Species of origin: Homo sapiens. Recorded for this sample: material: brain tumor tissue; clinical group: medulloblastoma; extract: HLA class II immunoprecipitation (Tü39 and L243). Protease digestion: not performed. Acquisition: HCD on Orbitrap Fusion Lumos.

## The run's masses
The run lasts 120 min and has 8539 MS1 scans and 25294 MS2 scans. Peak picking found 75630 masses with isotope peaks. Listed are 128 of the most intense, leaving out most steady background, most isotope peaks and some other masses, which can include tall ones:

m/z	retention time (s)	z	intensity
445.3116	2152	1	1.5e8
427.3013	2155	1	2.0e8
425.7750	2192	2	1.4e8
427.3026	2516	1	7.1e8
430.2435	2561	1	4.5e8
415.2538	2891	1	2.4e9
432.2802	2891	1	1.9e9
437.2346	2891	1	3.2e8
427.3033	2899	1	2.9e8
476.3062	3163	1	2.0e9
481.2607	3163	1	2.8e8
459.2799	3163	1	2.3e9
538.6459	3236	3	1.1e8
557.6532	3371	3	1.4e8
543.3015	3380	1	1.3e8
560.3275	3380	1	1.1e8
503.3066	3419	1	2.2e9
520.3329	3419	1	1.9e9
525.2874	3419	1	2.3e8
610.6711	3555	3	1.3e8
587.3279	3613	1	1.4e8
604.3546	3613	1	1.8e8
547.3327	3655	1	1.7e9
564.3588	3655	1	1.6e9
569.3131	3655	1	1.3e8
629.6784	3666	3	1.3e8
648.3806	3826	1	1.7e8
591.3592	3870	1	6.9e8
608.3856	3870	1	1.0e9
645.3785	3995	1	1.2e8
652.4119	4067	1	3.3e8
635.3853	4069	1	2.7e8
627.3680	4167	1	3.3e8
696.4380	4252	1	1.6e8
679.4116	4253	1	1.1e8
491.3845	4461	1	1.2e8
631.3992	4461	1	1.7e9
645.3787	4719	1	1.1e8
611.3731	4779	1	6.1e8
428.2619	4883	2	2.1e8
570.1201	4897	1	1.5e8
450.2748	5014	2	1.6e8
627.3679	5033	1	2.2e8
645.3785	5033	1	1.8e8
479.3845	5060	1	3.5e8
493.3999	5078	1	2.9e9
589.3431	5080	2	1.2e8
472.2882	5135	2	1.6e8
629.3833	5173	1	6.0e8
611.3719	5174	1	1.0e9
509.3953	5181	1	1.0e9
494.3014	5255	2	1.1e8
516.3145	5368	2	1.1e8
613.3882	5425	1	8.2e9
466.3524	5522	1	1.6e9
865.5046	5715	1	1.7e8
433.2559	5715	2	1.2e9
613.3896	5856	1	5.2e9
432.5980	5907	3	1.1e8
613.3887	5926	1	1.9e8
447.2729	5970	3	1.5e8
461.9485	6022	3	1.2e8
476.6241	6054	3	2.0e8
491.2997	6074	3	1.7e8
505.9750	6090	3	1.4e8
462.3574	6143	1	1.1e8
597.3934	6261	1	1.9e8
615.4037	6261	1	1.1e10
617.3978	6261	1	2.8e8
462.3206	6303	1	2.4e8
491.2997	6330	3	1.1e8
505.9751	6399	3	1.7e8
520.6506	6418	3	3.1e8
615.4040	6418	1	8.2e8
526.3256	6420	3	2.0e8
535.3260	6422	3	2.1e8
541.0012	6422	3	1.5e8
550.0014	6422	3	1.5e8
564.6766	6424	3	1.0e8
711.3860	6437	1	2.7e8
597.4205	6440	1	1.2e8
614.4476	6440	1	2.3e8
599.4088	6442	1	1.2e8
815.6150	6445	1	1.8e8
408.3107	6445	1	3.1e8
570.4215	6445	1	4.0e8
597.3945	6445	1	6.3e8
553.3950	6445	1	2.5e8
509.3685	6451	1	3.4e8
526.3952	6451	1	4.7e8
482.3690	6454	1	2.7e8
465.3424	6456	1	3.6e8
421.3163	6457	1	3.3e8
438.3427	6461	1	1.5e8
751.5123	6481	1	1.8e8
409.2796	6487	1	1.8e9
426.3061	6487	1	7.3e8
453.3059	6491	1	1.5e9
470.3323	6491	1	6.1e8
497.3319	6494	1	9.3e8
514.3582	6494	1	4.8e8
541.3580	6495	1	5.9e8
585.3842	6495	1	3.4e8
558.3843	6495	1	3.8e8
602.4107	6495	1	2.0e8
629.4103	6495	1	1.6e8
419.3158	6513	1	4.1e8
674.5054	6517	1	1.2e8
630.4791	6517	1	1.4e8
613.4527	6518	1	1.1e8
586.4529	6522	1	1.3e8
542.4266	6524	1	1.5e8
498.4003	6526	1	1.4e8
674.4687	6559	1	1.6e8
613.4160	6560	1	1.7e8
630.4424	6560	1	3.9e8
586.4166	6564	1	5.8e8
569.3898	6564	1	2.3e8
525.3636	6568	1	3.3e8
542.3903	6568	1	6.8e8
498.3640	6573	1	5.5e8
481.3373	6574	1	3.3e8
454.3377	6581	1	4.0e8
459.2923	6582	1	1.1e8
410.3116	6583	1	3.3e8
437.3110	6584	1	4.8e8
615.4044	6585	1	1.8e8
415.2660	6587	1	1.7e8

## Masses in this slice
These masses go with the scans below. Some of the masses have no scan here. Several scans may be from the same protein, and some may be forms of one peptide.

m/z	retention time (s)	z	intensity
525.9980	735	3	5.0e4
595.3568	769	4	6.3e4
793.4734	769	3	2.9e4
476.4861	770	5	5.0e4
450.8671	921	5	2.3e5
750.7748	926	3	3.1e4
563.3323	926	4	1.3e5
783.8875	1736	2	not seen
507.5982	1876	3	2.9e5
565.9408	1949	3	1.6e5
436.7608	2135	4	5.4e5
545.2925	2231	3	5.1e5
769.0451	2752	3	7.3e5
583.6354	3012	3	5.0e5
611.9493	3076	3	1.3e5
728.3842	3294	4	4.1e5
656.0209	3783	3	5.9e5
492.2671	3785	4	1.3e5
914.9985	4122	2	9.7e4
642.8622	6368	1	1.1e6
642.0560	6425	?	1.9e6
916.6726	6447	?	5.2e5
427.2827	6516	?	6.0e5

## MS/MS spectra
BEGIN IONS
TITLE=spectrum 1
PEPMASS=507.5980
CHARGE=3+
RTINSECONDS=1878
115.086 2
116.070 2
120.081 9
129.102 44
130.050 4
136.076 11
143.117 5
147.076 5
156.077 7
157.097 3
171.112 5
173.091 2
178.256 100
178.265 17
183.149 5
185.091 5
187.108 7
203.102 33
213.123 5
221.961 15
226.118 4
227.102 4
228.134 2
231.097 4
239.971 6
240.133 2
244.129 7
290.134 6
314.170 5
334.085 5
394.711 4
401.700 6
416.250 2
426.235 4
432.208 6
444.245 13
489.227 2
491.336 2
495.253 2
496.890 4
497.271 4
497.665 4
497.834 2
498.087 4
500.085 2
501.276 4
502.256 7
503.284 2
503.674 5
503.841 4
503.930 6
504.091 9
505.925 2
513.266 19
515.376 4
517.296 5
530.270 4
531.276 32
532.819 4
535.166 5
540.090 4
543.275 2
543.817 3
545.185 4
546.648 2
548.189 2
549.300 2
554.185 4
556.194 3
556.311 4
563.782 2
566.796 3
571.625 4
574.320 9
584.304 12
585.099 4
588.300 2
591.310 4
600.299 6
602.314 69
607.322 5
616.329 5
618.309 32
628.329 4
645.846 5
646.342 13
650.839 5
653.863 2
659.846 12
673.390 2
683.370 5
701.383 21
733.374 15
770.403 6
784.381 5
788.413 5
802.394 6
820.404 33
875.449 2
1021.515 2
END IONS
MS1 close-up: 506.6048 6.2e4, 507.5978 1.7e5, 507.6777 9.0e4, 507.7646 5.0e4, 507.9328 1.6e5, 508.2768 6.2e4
ID: KDSISAVSSEKVSPS
ID confidence: 0.99
Marked peaks: 203.10 (y2 +PS), 290.13 (y3 +S), 517.30 (y5 +KV), 646.34 (y6 +E), 733.37 (y7 +S), 820.40 (y8 +S), 244.13 (b2 +KD), 444.25 (b4 +SI), 531.28 (b5 +S), 602.31 (b6 +A), 701.38 (b7 +V), 788.41 (b8 +S), 394.71 (b8++), 875.45 (b9 +S), 566.80 (b11++ +EK), 616.33 (b12++ +V), 659.85 (b13++ +S), 185.09 (y2-H2O), 628.33 (y6-H2O), 802.39 (y8-H2O), 401.70 (y8-H2O++), 530.27 (y11-H2O++), 226.12 (b2-H2O), 227.10 (b2-NH3), 426.24 (b4-H2O), 513.27 (b5-H2O), 584.30 (b6-H2O), 683.37 (b7-H2O), 770.40 (b8-H2O), 607.32 (b12-H2O++), 650.84 (b13-H2O++), 416.25 (a4), 503.28 (a5), 574.32 (a6), 673.39 (a7), 143.12 (int AV-CO), 171.11 (int AV), 187.11 (int VS), 432.21 (int SSEK)

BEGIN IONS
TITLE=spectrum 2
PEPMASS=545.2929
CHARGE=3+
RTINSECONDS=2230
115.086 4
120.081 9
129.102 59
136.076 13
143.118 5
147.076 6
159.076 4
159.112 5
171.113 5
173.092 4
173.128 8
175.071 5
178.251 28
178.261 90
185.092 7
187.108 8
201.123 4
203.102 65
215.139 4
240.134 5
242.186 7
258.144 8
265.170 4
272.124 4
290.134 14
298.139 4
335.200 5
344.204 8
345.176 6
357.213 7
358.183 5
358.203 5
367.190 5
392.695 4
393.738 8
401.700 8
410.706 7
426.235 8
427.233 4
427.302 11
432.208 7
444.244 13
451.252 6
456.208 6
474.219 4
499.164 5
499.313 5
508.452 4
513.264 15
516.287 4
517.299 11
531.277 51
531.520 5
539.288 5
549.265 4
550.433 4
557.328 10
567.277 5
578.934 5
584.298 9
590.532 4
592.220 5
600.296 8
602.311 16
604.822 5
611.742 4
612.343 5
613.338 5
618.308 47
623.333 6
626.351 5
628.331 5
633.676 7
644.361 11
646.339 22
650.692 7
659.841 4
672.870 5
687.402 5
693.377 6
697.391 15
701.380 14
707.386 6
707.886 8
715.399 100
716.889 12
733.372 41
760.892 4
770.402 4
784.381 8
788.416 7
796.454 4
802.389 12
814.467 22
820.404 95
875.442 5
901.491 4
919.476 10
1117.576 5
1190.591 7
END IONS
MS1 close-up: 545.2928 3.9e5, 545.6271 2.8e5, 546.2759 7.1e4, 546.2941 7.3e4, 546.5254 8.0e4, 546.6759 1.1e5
Against scan 1, the neutral mass is about 113.08 Da heavier. The peaks in common include scan 1's y2, y3, y5, y6, y7 and y8. Shifted by that mass: scan 1's b2 to 357.21 (b3 here), b4 to 557.33 (b5 here), b5 to 644.36 (b6 here), b6 to 715.40 (b7 here), b7 to 814.47 (b8 here).
ID: IKDSISAVSSEKVSPS
ID confidence: 0.99
Marked peaks: 203.10 (y2 +PS), 290.13 (y3 +S), 517.30 (y5 +KV), 646.34 (y6 +E), 733.37 (y7 +S), 367.19 (y7++), 820.40 (y8 +S), 410.71 (y8++), 919.48 (y9 +V), 760.89 (y15++), 242.19 (b2 +IK), 357.21 (b3 +D), 444.24 (b4 +S), 557.33 (b5 +I), 644.36 (b6 +S), 715.40 (b7 +A), 358.20 (b7++), 814.47 (b8 +V), 901.49 (b9 +S), 451.25 (b9++), 1117.58 (b11 +SE), 623.33 (b12++ +K), 672.87 (b13++ +V), 185.09 (y2-H2O), 272.12 (y3-H2O), 628.33 (y6-H2O), 358.18 (y7-H2O++), 802.39 (y8-H2O), 401.70 (y8-H2O++), 426.24 (b4-H2O), 626.35 (b6-H2O), 697.39 (b7-H2O), 796.45 (b8-H2O), 707.39 (b14-H2O++), 687.40 (a7), 539.29 (prec-H2O+++), 143.12 (int AV-CO), 147.08 (int SS-CO), 159.08 (int SA), 159.11 (int VS-CO), 171.11 (int AV), 173.13 (int SI-CO), 175.07 (int SS), 187.11 (int VS), 201.12 (int SI), 240.13 (int EK-H2O), 258.14 (int EK), 345.18 (int SEK), 432.21 (int SSEK), 707.89 (b14-H2O++ isotope)

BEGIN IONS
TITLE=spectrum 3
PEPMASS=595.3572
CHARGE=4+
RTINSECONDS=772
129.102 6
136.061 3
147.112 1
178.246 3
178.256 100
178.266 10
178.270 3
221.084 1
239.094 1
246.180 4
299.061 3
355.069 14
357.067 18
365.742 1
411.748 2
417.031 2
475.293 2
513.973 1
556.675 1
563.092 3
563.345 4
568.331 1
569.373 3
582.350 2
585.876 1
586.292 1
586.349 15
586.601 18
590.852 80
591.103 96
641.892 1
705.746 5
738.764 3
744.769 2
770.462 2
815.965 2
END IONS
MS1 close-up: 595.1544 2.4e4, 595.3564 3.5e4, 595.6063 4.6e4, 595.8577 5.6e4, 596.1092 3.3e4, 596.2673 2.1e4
ID: EPKKEVKKETPPKEVKKEVK
ID confidence: 0.90
Marked peaks: 147.11 (y1 +K), 246.18 (y2 +V), 365.74 (y6++), 641.89 (y11++), 770.46 (y13++ +KE), 513.97 (y13+++), 556.68 (y14+++ +K), 563.09 (y19++++), 744.77 (b19+++), 129.10 (y1-H2O), 582.35 (y10-H2O++), 475.29 (b8-H2O++), 815.97 (b14-H2O++), 590.85 (prec-H2O++++), 591.10 (prec-NH3++++), 563.35 (y19++++ isotope)

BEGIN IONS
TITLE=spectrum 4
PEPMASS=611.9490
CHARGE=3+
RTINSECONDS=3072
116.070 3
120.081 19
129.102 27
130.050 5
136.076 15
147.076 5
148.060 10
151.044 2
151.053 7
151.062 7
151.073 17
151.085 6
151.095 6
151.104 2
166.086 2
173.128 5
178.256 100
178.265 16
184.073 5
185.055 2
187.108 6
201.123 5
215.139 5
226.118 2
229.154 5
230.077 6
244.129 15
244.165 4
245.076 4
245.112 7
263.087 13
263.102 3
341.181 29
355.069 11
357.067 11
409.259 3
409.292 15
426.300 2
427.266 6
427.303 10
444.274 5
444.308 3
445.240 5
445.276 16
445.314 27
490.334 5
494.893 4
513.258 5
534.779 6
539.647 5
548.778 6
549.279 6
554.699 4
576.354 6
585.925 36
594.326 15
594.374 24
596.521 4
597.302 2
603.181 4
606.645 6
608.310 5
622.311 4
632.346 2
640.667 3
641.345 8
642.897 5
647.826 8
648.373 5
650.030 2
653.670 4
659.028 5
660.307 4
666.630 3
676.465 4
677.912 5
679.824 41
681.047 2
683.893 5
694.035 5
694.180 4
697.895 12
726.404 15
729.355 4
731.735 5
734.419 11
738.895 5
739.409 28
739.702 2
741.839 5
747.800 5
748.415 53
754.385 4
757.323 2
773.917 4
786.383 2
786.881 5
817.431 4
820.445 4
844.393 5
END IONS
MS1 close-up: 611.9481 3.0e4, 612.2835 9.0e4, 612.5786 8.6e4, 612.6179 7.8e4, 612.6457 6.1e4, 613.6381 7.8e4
ID: RDTKTYM[Oxidation]LAFDVNDE
ID confidence: 0.90
Marked peaks: 148.06 (y1 +E), 263.09 (y2 +D), 513.26 (b8++), 548.78 (b9++ +A), 622.31 (b10++ +F), 679.82 (b11++ +D), 729.36 (b12++ +V), 786.38 (b13++ +N), 130.05 (y1-H2O), 245.08 (y2-H2O), 120.08 (imm. F), 136.08 (imm. Y), 549.28 (b9++ isotope)

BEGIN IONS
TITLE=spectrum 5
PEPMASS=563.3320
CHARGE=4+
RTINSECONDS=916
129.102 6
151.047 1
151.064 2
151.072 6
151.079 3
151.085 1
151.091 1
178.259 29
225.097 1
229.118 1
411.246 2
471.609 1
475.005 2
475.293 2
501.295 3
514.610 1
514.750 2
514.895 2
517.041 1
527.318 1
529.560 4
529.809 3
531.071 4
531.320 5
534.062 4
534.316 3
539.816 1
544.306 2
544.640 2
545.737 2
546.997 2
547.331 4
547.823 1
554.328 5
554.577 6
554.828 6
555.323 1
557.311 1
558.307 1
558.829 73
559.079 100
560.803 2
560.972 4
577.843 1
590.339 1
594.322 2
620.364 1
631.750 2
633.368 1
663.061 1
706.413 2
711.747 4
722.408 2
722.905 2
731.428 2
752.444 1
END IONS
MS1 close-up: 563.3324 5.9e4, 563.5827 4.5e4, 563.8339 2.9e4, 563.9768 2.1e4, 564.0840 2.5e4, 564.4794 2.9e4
Against scan 3, this peptide measures about 128.10 Da lighter. Shifted by that mass, divided by the ion's charge: scan 3's y11++ to 577.84 (y10++ here), y13++ to 706.41 (y12++ here), y19++++ to 531.07 (y18++++ here).
ID: EPKKEVKKETPPKEVKKEV
ID confidence: 0.90
Marked peaks: 731.43 (y6), 527.32 (y9++ +PPK), 577.84 (y10++ +T), 706.41 (y12++ +KE), 547.00 (y14+++ +VK), 531.07 (y18++++), 711.75 (b18+++), 229.12 (y2-H2O), 594.32 (b5-H2O), 411.25 (b7-H2O++), 475.29 (b8-H2O++), 539.82 (b9-H2O++), 590.34 (b10-H2O++), 558.83 (prec-H2O++++), 559.08 (prec-NH3++++), 531.32 (y18++++ isotope)

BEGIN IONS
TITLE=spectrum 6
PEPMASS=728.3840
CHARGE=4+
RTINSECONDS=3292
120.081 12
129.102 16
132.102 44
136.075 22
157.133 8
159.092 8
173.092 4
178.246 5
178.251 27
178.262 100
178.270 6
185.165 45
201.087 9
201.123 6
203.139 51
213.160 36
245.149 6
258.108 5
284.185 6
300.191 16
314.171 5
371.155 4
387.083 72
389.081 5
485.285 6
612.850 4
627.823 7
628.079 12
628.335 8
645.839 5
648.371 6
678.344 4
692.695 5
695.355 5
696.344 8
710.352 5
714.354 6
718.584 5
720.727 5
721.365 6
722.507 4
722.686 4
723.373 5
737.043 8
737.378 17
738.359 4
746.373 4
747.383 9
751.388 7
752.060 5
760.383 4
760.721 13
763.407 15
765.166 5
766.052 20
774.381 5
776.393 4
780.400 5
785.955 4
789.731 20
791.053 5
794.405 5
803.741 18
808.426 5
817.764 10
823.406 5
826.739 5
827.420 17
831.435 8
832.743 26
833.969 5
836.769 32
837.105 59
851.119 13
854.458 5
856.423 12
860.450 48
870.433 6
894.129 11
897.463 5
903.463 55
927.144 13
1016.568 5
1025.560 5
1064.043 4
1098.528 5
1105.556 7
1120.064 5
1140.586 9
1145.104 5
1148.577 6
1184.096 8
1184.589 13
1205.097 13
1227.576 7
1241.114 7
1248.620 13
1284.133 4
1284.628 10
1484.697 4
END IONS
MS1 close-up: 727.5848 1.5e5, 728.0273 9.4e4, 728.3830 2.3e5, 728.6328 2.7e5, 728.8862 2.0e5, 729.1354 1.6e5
ID: none found

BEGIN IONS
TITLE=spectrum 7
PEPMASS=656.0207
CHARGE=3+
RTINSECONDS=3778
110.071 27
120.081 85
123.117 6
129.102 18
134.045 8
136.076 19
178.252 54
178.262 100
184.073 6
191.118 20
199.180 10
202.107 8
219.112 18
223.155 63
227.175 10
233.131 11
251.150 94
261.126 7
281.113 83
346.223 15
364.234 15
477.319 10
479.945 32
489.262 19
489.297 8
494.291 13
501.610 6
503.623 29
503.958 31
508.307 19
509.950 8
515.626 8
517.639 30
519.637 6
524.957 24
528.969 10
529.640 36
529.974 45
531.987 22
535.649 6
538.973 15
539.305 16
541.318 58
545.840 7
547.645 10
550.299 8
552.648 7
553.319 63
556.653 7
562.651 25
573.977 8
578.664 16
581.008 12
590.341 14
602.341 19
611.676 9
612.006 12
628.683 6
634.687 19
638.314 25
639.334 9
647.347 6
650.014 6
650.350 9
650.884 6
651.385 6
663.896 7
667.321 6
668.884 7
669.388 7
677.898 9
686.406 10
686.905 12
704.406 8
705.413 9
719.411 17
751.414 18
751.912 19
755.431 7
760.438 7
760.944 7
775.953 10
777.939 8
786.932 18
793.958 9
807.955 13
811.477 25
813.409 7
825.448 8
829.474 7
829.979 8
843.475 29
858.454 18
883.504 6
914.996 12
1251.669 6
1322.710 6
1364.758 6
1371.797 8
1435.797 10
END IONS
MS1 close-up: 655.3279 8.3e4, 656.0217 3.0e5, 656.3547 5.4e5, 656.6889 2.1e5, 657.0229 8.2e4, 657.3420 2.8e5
ID: HLLILRDTKTYM[Oxidation]LAFD
ID confidence: 0.99
Marked peaks: 134.05 (y1 +D), 281.11 (y2 +F), 858.45 (y14++), 915.00 (y15++ +L), 251.15 (b2 +HL), 364.23 (b3 +L), 477.32 (b4 +I), 545.84 (b9++), 677.90 (b11++ +TY), 751.41 (b12++ +M[Oxidation]), 807.96 (b13++ +L), 843.48 (b14++ +A), 346.22 (b3-H2O), 668.88 (b11-H2O++), 669.39 (b11-NH3++), 223.16 (a2), 634.69 (prec-CH4SO+++), 650.01 (prec-H2O+++), 650.35 (prec-NH3+++), 110.07 (imm. H), 120.08 (imm. F), 136.08 (imm. Y), 751.91 (b12++ isotope)

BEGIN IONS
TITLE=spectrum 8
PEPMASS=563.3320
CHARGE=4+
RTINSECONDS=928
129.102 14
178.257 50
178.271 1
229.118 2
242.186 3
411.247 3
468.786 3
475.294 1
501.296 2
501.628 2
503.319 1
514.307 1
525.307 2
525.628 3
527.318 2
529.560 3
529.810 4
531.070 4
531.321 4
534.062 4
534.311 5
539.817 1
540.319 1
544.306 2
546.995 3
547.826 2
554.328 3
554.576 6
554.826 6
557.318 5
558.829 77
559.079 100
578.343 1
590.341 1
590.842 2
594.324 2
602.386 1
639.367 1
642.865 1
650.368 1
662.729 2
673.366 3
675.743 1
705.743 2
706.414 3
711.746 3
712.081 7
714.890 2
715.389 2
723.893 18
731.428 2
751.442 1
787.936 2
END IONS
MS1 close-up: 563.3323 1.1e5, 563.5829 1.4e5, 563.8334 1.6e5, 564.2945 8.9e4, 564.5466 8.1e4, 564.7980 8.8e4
The same precursor as scan 5 and at about the same time. Recurring here: scan 5's b18+++, y6, y9++, y12++, y14+++ and y18++++.
ID: EPKKEVKKETPPKEVKKEV
ID confidence: 0.90
Marked peaks: 503.32 (y4), 602.39 (y5 +V), 731.43 (y6 +E), 527.32 (y9++ +PPK), 706.41 (y12++ +KET), 547.00 (y14+++ +VK), 531.07 (y18++++), 711.75 (b18+++), 229.12 (y2-H2O), 594.32 (b5-H2O), 411.25 (b7-H2O++), 475.29 (b8-H2O++), 539.82 (b9-H2O++), 590.34 (b10-H2O++), 751.44 (b13-H2O++), 558.83 (prec-H2O++++), 559.08 (prec-NH3++++), 531.32 (y18++++ isotope), 540.32 (b9-H2O++ isotope), 590.84 (b10-H2O++ isotope), 712.08 (b18+++ isotope)

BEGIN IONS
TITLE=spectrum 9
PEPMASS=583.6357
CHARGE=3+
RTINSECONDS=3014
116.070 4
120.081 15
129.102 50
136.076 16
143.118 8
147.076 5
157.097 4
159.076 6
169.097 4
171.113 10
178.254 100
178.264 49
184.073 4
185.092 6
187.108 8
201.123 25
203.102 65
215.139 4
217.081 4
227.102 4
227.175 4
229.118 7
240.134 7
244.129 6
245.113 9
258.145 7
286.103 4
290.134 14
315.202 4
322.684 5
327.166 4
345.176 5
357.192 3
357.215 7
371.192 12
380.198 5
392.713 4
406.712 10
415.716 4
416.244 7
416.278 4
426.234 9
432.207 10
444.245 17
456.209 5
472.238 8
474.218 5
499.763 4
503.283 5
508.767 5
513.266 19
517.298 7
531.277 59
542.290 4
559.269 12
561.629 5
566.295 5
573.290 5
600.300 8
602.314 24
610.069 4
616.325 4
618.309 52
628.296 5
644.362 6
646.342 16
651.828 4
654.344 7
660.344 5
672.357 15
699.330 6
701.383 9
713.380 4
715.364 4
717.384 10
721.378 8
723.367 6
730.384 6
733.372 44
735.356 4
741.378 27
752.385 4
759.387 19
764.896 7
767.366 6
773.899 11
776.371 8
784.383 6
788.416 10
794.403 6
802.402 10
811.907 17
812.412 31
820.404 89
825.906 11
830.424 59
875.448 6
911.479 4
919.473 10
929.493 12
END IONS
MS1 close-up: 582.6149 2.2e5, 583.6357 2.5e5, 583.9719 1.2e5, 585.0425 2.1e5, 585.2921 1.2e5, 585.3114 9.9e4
Against scan 2, the neutral mass is about 115.03 Da heavier. Recurring here: that scan's y2, y3, y5, y6, y7, y8 and y9. Moved by the same mass: scan 2's b2 to 357.22 (b3 here), b3 to 472.24 (b4 here), b4 to 559.27 (b5 here), b5 to 672.36 (b6 here), b6 to 759.39 (b7 here).
ID: DIKDSISAVSSEKVSPS
ID confidence: 0.99
Marked peaks: 203.10 (y2 +PS), 290.13 (y3 +S), 517.30 (y5 +KV), 646.34 (y6 +E), 733.37 (y7 +S), 820.40 (y8 +S), 919.47 (y9 +V), 229.12 (b2 +DI), 357.22 (b3 +K), 472.24 (b4 +D), 559.27 (b5 +S), 672.36 (b6 +I), 759.39 (b7 +S), 380.20 (b7++), 830.42 (b8 +A), 415.72 (b8++), 929.49 (b9 +V), 508.77 (b10++ +S), 730.38 (b14++), 773.90 (b15++ +S), 185.09 (y2-H2O), 371.19 (y4-H2O), 715.36 (y7-H2O), 752.39 (y15-NH3++), 654.34 (b6-H2O), 741.38 (b7-H2O), 812.41 (b8-H2O), 406.71 (b8-H2O++), 911.48 (b9-H2O), 499.76 (b10-H2O++), 721.38 (b14-H2O++), 764.90 (b15-H2O++), 201.12 (a2), 444.25 (a4), 531.28 (a5), 644.36 (a6), 143.12 (int AV-CO), 159.08 (int SA), 169.10 (int VS-H2O), 171.11 (int AV), 187.11 (int VS), 217.08 (int SE), 240.13 (int EK-H2O), 244.13 (int KD), 258.15 (int EK), 315.20 (int KVS), 327.17 (int SEK-H2O), 345.18 (int SEK), 432.21 (int SSEK)

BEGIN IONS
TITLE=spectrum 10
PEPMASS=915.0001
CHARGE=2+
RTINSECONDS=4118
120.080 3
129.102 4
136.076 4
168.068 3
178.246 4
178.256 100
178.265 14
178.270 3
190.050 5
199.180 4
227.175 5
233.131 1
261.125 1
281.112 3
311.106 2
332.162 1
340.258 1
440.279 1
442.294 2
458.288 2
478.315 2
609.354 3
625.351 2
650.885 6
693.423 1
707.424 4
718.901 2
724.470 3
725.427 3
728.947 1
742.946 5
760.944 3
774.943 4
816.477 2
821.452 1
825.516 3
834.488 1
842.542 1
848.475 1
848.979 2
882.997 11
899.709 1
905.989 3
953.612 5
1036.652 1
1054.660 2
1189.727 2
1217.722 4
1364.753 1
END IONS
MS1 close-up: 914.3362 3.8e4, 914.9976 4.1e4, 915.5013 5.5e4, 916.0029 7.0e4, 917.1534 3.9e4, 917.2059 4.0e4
Compared with scan 7, this peptide measures about 137.05 Da lighter. Recurring here: scan 7's y2. Moved by the same mass, divided by the ion's charge: scan 7's b3 to 227.18 (b2 here), b4 to 340.26 (b3 here), b14++ to 774.94 (b13++ here).
ID: LLILRDTKTYM[Oxidation]LAFD
ID confidence: 0.99
Marked peaks: 281.11 (y2 +FD), 227.18 (b2 +LL), 340.26 (b3 +I), 724.47 (b6 +LRD), 825.52 (b7 +T), 953.61 (b8 +K), 1054.66 (b9 +T), 1217.72 (b10 +Y), 1364.75 (b11 +M[Oxidation]), 774.94 (b13++ +LA), 848.48 (b14++ +F), 1036.65 (b9-H2O), 199.18 (a2), 1189.73 (a10), 883.00 (prec-CH4SO++), 905.99 (prec-H2O++), 332.16 (int M[Oxidation]LA), 120.08 (imm. F), 136.08 (imm. Y), 848.98 (b14++ isotope)

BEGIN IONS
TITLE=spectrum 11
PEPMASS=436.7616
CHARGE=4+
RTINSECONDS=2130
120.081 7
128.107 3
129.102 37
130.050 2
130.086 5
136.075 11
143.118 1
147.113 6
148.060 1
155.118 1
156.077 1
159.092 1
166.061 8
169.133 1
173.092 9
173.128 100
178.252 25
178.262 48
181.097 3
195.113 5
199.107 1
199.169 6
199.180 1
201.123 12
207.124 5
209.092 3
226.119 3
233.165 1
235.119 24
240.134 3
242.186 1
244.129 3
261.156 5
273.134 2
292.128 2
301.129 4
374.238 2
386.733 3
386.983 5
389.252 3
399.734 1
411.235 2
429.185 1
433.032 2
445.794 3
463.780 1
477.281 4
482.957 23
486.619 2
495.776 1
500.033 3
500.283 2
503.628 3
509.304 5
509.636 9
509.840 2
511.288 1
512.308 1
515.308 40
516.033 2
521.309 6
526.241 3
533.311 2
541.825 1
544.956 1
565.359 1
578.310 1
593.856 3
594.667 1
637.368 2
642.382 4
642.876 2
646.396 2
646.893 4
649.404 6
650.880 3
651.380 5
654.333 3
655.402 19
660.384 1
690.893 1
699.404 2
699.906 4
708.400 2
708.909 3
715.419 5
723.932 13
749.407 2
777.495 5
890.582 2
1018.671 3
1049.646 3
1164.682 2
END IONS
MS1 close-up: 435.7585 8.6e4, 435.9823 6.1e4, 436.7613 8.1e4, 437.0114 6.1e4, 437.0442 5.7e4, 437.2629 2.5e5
ID: SLPHYQKLKKFLNK
ID confidence: 0.99
Marked peaks: 147.11 (y1 +K), 261.16 (y2 +N), 374.24 (y3 +L), 521.31 (y4 +F), 649.40 (y5 +K), 777.50 (y6 +K), 389.25 (y6++), 890.58 (y7 +L), 445.79 (y7++), 1018.67 (y8 +K), 509.84 (y8++), 655.40 (y10++ +YQ), 723.93 (y11++ +H), 482.96 (y11+++), 515.31 (y12+++ +P), 386.73 (y12++++), 201.12 (b2 +SL), 533.31 (b13+++), 129.10 (y1-H2O), 130.09 (y1-NH3), 244.13 (y2-NH3), 565.36 (y9-NH3++), 646.89 (y10-NH3++), 715.42 (y11-NH3++), 173.13 (a2), 207.12 (int PH-CO), 235.12 (int PH), 242.19 (int KL), 273.13 (int HY-CO), 292.13 (int YQ), 301.13 (int HY), 429.19 (int HYQ), 526.24 (int PHYQ), 654.33 (int PHYQK), 120.08 (imm. F), 136.08 (imm. Y), 386.98 (y12++++ isotope)

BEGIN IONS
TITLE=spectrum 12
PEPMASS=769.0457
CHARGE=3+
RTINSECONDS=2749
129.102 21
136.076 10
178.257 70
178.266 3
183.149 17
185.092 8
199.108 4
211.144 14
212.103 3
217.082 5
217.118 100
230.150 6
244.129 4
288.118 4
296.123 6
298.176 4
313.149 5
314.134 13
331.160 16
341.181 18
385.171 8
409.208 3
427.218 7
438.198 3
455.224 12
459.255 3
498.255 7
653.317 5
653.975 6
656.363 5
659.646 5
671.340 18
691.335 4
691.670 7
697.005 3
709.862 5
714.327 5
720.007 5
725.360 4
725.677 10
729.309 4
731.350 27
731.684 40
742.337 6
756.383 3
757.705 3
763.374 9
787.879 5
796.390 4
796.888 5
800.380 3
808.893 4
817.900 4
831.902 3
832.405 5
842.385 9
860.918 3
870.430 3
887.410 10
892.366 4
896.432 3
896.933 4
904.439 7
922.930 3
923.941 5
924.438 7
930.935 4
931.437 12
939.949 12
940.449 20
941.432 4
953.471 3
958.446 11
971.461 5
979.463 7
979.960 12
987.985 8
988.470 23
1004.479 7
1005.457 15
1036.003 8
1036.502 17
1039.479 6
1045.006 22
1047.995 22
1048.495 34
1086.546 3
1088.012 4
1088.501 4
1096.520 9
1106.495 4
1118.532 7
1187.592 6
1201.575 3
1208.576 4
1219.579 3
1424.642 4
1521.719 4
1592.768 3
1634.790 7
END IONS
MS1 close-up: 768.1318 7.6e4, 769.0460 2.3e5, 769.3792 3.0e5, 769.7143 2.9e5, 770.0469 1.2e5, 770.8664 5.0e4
ID: LPSEASEQYLTKASEPDKNPT
ID confidence: 0.99
Marked peaks: 217.12 (y2 +PT), 331.16 (y3 +N), 459.26 (y4 +K), 671.34 (y6 +PD), 800.38 (y7 +E), 887.41 (y8 +S), 958.45 (y9 +A), 1086.55 (y10 +K), 1187.59 (y11 +T), 860.92 (y15++), 904.44 (y16++ +S), 939.95 (y17++ +A), 1004.48 (y18++ +E), 1048.00 (y19++ +S), 1096.52 (y20++ +P), 731.35 (y20+++), 211.14 (b2 +LP), 298.18 (b3 +S), 427.22 (b4 +E), 498.26 (b5 +A), 714.33 (b7 +SE), 842.39 (b8 +Q), 1005.46 (b9 +Y), 1118.53 (b10 +L), 1219.58 (b11 +T), 709.86 (b13++ +KA), 1634.79 (b15 +SE), 817.90 (b15++), 923.94 (b17++ +PD), 987.99 (b18++ +K), 1045.01 (b19++ +N), 199.11 (y2-H2O), 313.15 (y3-H2O), 314.13 (y3-NH3), 931.44 (y17-NH3++), 1039.48 (y19-NH3++), 1088.01 (y20-NH3++), 409.21 (b4-H2O), 1201.58 (b11-H2O), 808.89 (b15-H2O++), 979.46 (b18-NH3++), 1036.00 (b19-H2O++), 1036.50 (b19-NH3++), 183.15 (a2), 763.37 (prec-NH3+++), 185.09 (int PS), 212.10 (int NP), 217.08 (int SE), 230.15 (int TK), 244.13 (int DK), 288.12 (int SEA), 341.18 (int PDK), 385.17 (int PSEA), 455.22 (int PDKN), 136.08 (imm. Y), 731.68 (y20+++ isotope), 924.44 (b17++ isotope), 940.45 (y17++ isotope), 979.96 (b18-NH3++ isotope), 1048.50 (y19++ isotope)

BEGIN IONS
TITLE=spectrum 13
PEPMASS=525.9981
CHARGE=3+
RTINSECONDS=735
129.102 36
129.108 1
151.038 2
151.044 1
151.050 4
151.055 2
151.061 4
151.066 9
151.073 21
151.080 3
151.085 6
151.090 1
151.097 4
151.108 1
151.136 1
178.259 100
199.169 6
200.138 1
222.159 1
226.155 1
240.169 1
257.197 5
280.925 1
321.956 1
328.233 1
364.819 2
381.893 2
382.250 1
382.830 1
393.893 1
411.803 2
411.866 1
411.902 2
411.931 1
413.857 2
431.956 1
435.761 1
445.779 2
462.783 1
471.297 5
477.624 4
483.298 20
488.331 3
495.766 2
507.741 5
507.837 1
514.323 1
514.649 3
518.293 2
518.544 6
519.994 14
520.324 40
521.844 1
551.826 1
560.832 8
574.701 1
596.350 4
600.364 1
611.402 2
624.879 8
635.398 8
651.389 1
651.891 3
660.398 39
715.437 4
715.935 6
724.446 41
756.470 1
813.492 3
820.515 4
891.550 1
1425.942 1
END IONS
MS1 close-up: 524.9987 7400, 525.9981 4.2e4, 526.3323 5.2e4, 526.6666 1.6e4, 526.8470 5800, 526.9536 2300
ID: KKAKTGAAGKFKRGK
ID confidence: 0.99
Marked peaks: 488.33 (y4), 635.40 (y5 +F), 382.25 (y6++ +K), 820.52 (y7 +G), 891.55 (y8 +A), 560.83 (y11++ +TGA), 624.88 (y12++ +K), 660.40 (y13++ +A), 724.45 (y14++ +K), 483.30 (y14+++), 257.20 (b2 +KK), 129.10 (b2++), 328.23 (b3 +A), 756.47 (b8), 813.49 (b9 +G), 471.30 (b10++ +K), 715.44 (b14++), 551.83 (y11-H2O++), 651.39 (y13-H2O++), 715.94 (y14-NH3++), 240.17 (b2-NH3), 462.78 (b10-NH3++), 600.36 (b12-NH3++), 519.99 (prec-H2O+++), 520.32 (prec-NH3+++), 200.14 (int KA)

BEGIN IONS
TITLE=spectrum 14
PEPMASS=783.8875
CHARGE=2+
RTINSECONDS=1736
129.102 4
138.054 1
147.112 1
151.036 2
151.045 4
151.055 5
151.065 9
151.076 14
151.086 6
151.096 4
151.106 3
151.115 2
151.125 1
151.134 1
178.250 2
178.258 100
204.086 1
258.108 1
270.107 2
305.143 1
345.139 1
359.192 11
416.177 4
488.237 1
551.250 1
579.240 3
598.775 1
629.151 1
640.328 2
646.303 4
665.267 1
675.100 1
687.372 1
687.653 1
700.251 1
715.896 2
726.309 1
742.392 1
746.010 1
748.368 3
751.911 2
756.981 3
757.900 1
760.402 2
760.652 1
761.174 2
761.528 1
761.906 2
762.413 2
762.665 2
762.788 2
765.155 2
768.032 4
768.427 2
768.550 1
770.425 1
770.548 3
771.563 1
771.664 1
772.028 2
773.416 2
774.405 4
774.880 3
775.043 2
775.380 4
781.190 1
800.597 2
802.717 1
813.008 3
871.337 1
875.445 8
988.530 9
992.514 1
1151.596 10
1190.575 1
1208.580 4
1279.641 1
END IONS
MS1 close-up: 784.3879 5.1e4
ID: ASEQYLTKASEPDK
ID confidence: 0.99
Marked peaks: 147.11 (y1 +K), 359.19 (y3 +PD), 488.24 (y4 +E), 646.30 (y6 +AS), 774.41 (y7 +K), 875.45 (y8 +T), 988.53 (y9 +L), 1151.60 (y10 +Y), 1279.64 (y11 +Q), 640.33 (y11++), 748.37 (y13++ +SE), 416.18 (b4), 579.24 (b5 +Y), 992.51 (b9), 1208.58 (b11 +SE), 129.10 (y1-H2O), 270.11 (b3-H2O), 1190.58 (b11-H2O), 774.88 (prec-H2O++), 775.38 (prec-NH3++), 345.14 (int SEQ)

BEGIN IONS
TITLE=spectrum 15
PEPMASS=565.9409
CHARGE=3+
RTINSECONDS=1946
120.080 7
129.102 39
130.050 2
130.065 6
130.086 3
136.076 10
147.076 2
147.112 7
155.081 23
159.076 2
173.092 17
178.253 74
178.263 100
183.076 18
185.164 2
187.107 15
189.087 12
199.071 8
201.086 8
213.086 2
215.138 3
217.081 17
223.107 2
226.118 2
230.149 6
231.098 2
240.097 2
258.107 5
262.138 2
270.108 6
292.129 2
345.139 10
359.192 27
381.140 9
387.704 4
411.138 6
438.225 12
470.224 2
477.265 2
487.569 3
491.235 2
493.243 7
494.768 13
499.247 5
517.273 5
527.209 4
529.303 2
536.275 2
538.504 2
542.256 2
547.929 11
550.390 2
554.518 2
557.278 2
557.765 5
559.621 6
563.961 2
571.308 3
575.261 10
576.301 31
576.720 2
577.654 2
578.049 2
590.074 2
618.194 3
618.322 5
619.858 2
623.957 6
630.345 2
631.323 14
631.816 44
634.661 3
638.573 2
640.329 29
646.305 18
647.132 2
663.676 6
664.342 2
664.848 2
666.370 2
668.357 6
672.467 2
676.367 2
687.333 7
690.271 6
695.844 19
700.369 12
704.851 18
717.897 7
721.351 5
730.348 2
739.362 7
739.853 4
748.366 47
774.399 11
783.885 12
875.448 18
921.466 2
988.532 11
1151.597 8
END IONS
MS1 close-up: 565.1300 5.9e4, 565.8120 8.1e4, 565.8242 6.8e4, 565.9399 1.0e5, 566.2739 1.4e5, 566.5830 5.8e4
Compared with scan 14, this peptide measures about 129.04 Da heavier. The peaks in common include scan 14's y3, y6, y7, y8, y9, y10, y11++ and y13++.
ID: EASEQYLTKASEPDK
ID confidence: 0.99
Marked peaks: 147.11 (y1 +K), 262.14 (y2 +D), 359.19 (y3 +P), 575.26 (y5 +SE), 646.31 (y6 +A), 774.40 (y7 +K), 387.70 (y7++), 875.45 (y8 +T), 438.23 (y8++), 988.53 (y9 +L), 494.77 (y9++), 1151.60 (y10 +Y), 576.30 (y10++), 640.33 (y11++ +Q), 704.85 (y12++ +E), 748.37 (y13++ +S), 499.25 (y13+++), 783.89 (y14++ +A), 201.09 (b2 +EA), 129.10 (y1-H2O), 130.09 (y1-NH3), 470.22 (y4-H2O), 631.32 (y11-H2O++), 631.82 (y11-NH3++), 695.84 (y12-H2O++), 739.36 (y13-H2O++), 739.85 (y13-NH3++), 183.08 (b2-H2O), 270.11 (b3-H2O), 527.21 (b5-H2O), 690.27 (b6-H2O), 173.09 (a2), 159.08 (int AS), 189.09 (int SE-CO), 199.07 (int SE-H2O), 213.09 (int PD), 215.14 (int LT), 217.08 (int SE), 230.15 (int TK), 240.10 (int EQ-H2O), 258.11 (int EQ), 292.13 (int QY), 345.14 (int SEQ), 136.08 (imm. Y)

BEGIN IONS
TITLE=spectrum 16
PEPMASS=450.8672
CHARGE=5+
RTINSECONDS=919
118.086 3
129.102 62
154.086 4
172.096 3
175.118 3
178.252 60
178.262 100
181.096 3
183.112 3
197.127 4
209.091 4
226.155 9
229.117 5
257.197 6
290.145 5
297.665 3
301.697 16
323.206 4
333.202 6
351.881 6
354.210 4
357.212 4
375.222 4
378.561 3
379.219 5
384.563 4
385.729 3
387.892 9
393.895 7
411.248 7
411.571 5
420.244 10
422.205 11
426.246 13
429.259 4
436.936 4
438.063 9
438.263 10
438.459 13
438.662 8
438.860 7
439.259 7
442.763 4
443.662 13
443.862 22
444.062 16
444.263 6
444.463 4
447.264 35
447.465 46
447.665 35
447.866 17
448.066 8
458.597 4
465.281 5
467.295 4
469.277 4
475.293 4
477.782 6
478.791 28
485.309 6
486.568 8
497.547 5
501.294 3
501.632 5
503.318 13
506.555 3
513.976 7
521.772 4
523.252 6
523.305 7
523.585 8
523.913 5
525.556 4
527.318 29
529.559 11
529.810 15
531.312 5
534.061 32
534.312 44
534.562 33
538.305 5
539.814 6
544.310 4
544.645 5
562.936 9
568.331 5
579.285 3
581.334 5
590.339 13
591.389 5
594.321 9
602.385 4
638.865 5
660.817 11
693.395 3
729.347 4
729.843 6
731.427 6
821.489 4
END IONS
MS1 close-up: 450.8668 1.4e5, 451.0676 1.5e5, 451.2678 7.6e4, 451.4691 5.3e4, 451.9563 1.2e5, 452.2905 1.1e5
Same neutral mass as scan 8, in a different charge state and at about the same time. Recurring here: scan 8's y4, y5, y6 and y9++.
ID: EPKKEVKKETPPKEVKKEV
ID confidence: 0.99
Marked peaks: 118.09 (y1 +V), 375.22 (y3 +KE), 503.32 (y4 +K), 602.39 (y5 +V), 301.70 (y5++), 731.43 (y6 +E), 478.79 (y8++ +PK), 527.32 (y9++ +P), 351.88 (y9+++), 513.98 (y13+++), 323.21 (b8+++), 229.12 (y2-H2O), 357.21 (y3-H2O), 485.31 (y4-H2O), 209.09 (b2-H2O), 465.28 (b4-H2O), 594.32 (b5-H2O), 297.67 (b5-H2O++), 693.40 (b6-H2O), 821.49 (b7-H2O), 411.25 (b7-H2O++), 475.29 (b8-H2O++), 539.81 (b9-H2O++), 590.34 (b10-H2O++), 638.87 (b11-H2O++), 447.26 (prec-H2O^5), 447.47 (prec-NH3^5), 447.67 (prec-NH3^5 isotope), 447.87 (prec-NH3^5 2nd isotope), 448.07 (prec-NH3^5 3rd isotope)

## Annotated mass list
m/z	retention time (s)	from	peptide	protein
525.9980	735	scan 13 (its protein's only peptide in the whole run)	KKAKTGAAGKFKRGK	FEN1 (rests on one peptide)
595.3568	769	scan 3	EPKKEVKKETPPKEVKKEVK	MAP1B
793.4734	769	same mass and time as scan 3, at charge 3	EPKKEVKKETPPKEVKKEVK	MAP1B
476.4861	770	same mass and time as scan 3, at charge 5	EPKKEVKKETPPKEVKKEVK	MAP1B
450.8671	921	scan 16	EPKKEVKKETPPKEVKKEV	MAP1B
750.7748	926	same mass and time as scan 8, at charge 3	EPKKEVKKETPPKEVKKEV	MAP1B
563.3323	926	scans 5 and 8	EPKKEVKKETPPKEVKKEV	MAP1B
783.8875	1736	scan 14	ASEQYLTKASEPDK	NRCAM
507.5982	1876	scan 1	KDSISAVSSEKVSPS	MAP1B
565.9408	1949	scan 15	EASEQYLTKASEPDK	NRCAM
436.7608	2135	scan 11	SLPHYQKLKKFLNK	MATR3
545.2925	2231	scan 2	IKDSISAVSSEKVSPS	MAP1B
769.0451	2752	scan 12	LPSEASEQYLTKASEPDKNPT	NRCAM
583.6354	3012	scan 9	DIKDSISAVSSEKVSPS	MAP1B
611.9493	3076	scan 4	RDTKTYM[Oxidation]LAFDVNDE	ORM1
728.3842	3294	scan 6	unknown	-
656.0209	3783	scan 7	HLLILRDTKTYM[Oxidation]LAFD	ORM1
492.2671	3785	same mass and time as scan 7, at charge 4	HLLILRDTKTYM[Oxidation]LAFD	ORM1
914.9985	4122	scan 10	LLILRDTKTYM[Oxidation]LAFD	ORM1
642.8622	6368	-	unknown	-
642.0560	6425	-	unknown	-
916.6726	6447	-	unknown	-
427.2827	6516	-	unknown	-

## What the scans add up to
- Scans 1, 2, 3, 5, 8, 9 and 16: 5 peptides of Microtubule-associated protein 1B (MAP1B, P46821). These scans cover residues 695-714 and 1238-1254 of its 2468 residues.
- Scans 4, 7 and 10: 3 peptides of Alpha-1-acid glycoprotein 1 (ORM1, P02763). These scans cover residues 118-137 of its 201 residues.
- Scans 12, 14 and 15: 3 peptides of Neuronal cell adhesion molecule (NRCAM, Q92823). These scans cover residues 731-751 of its 1304 residues.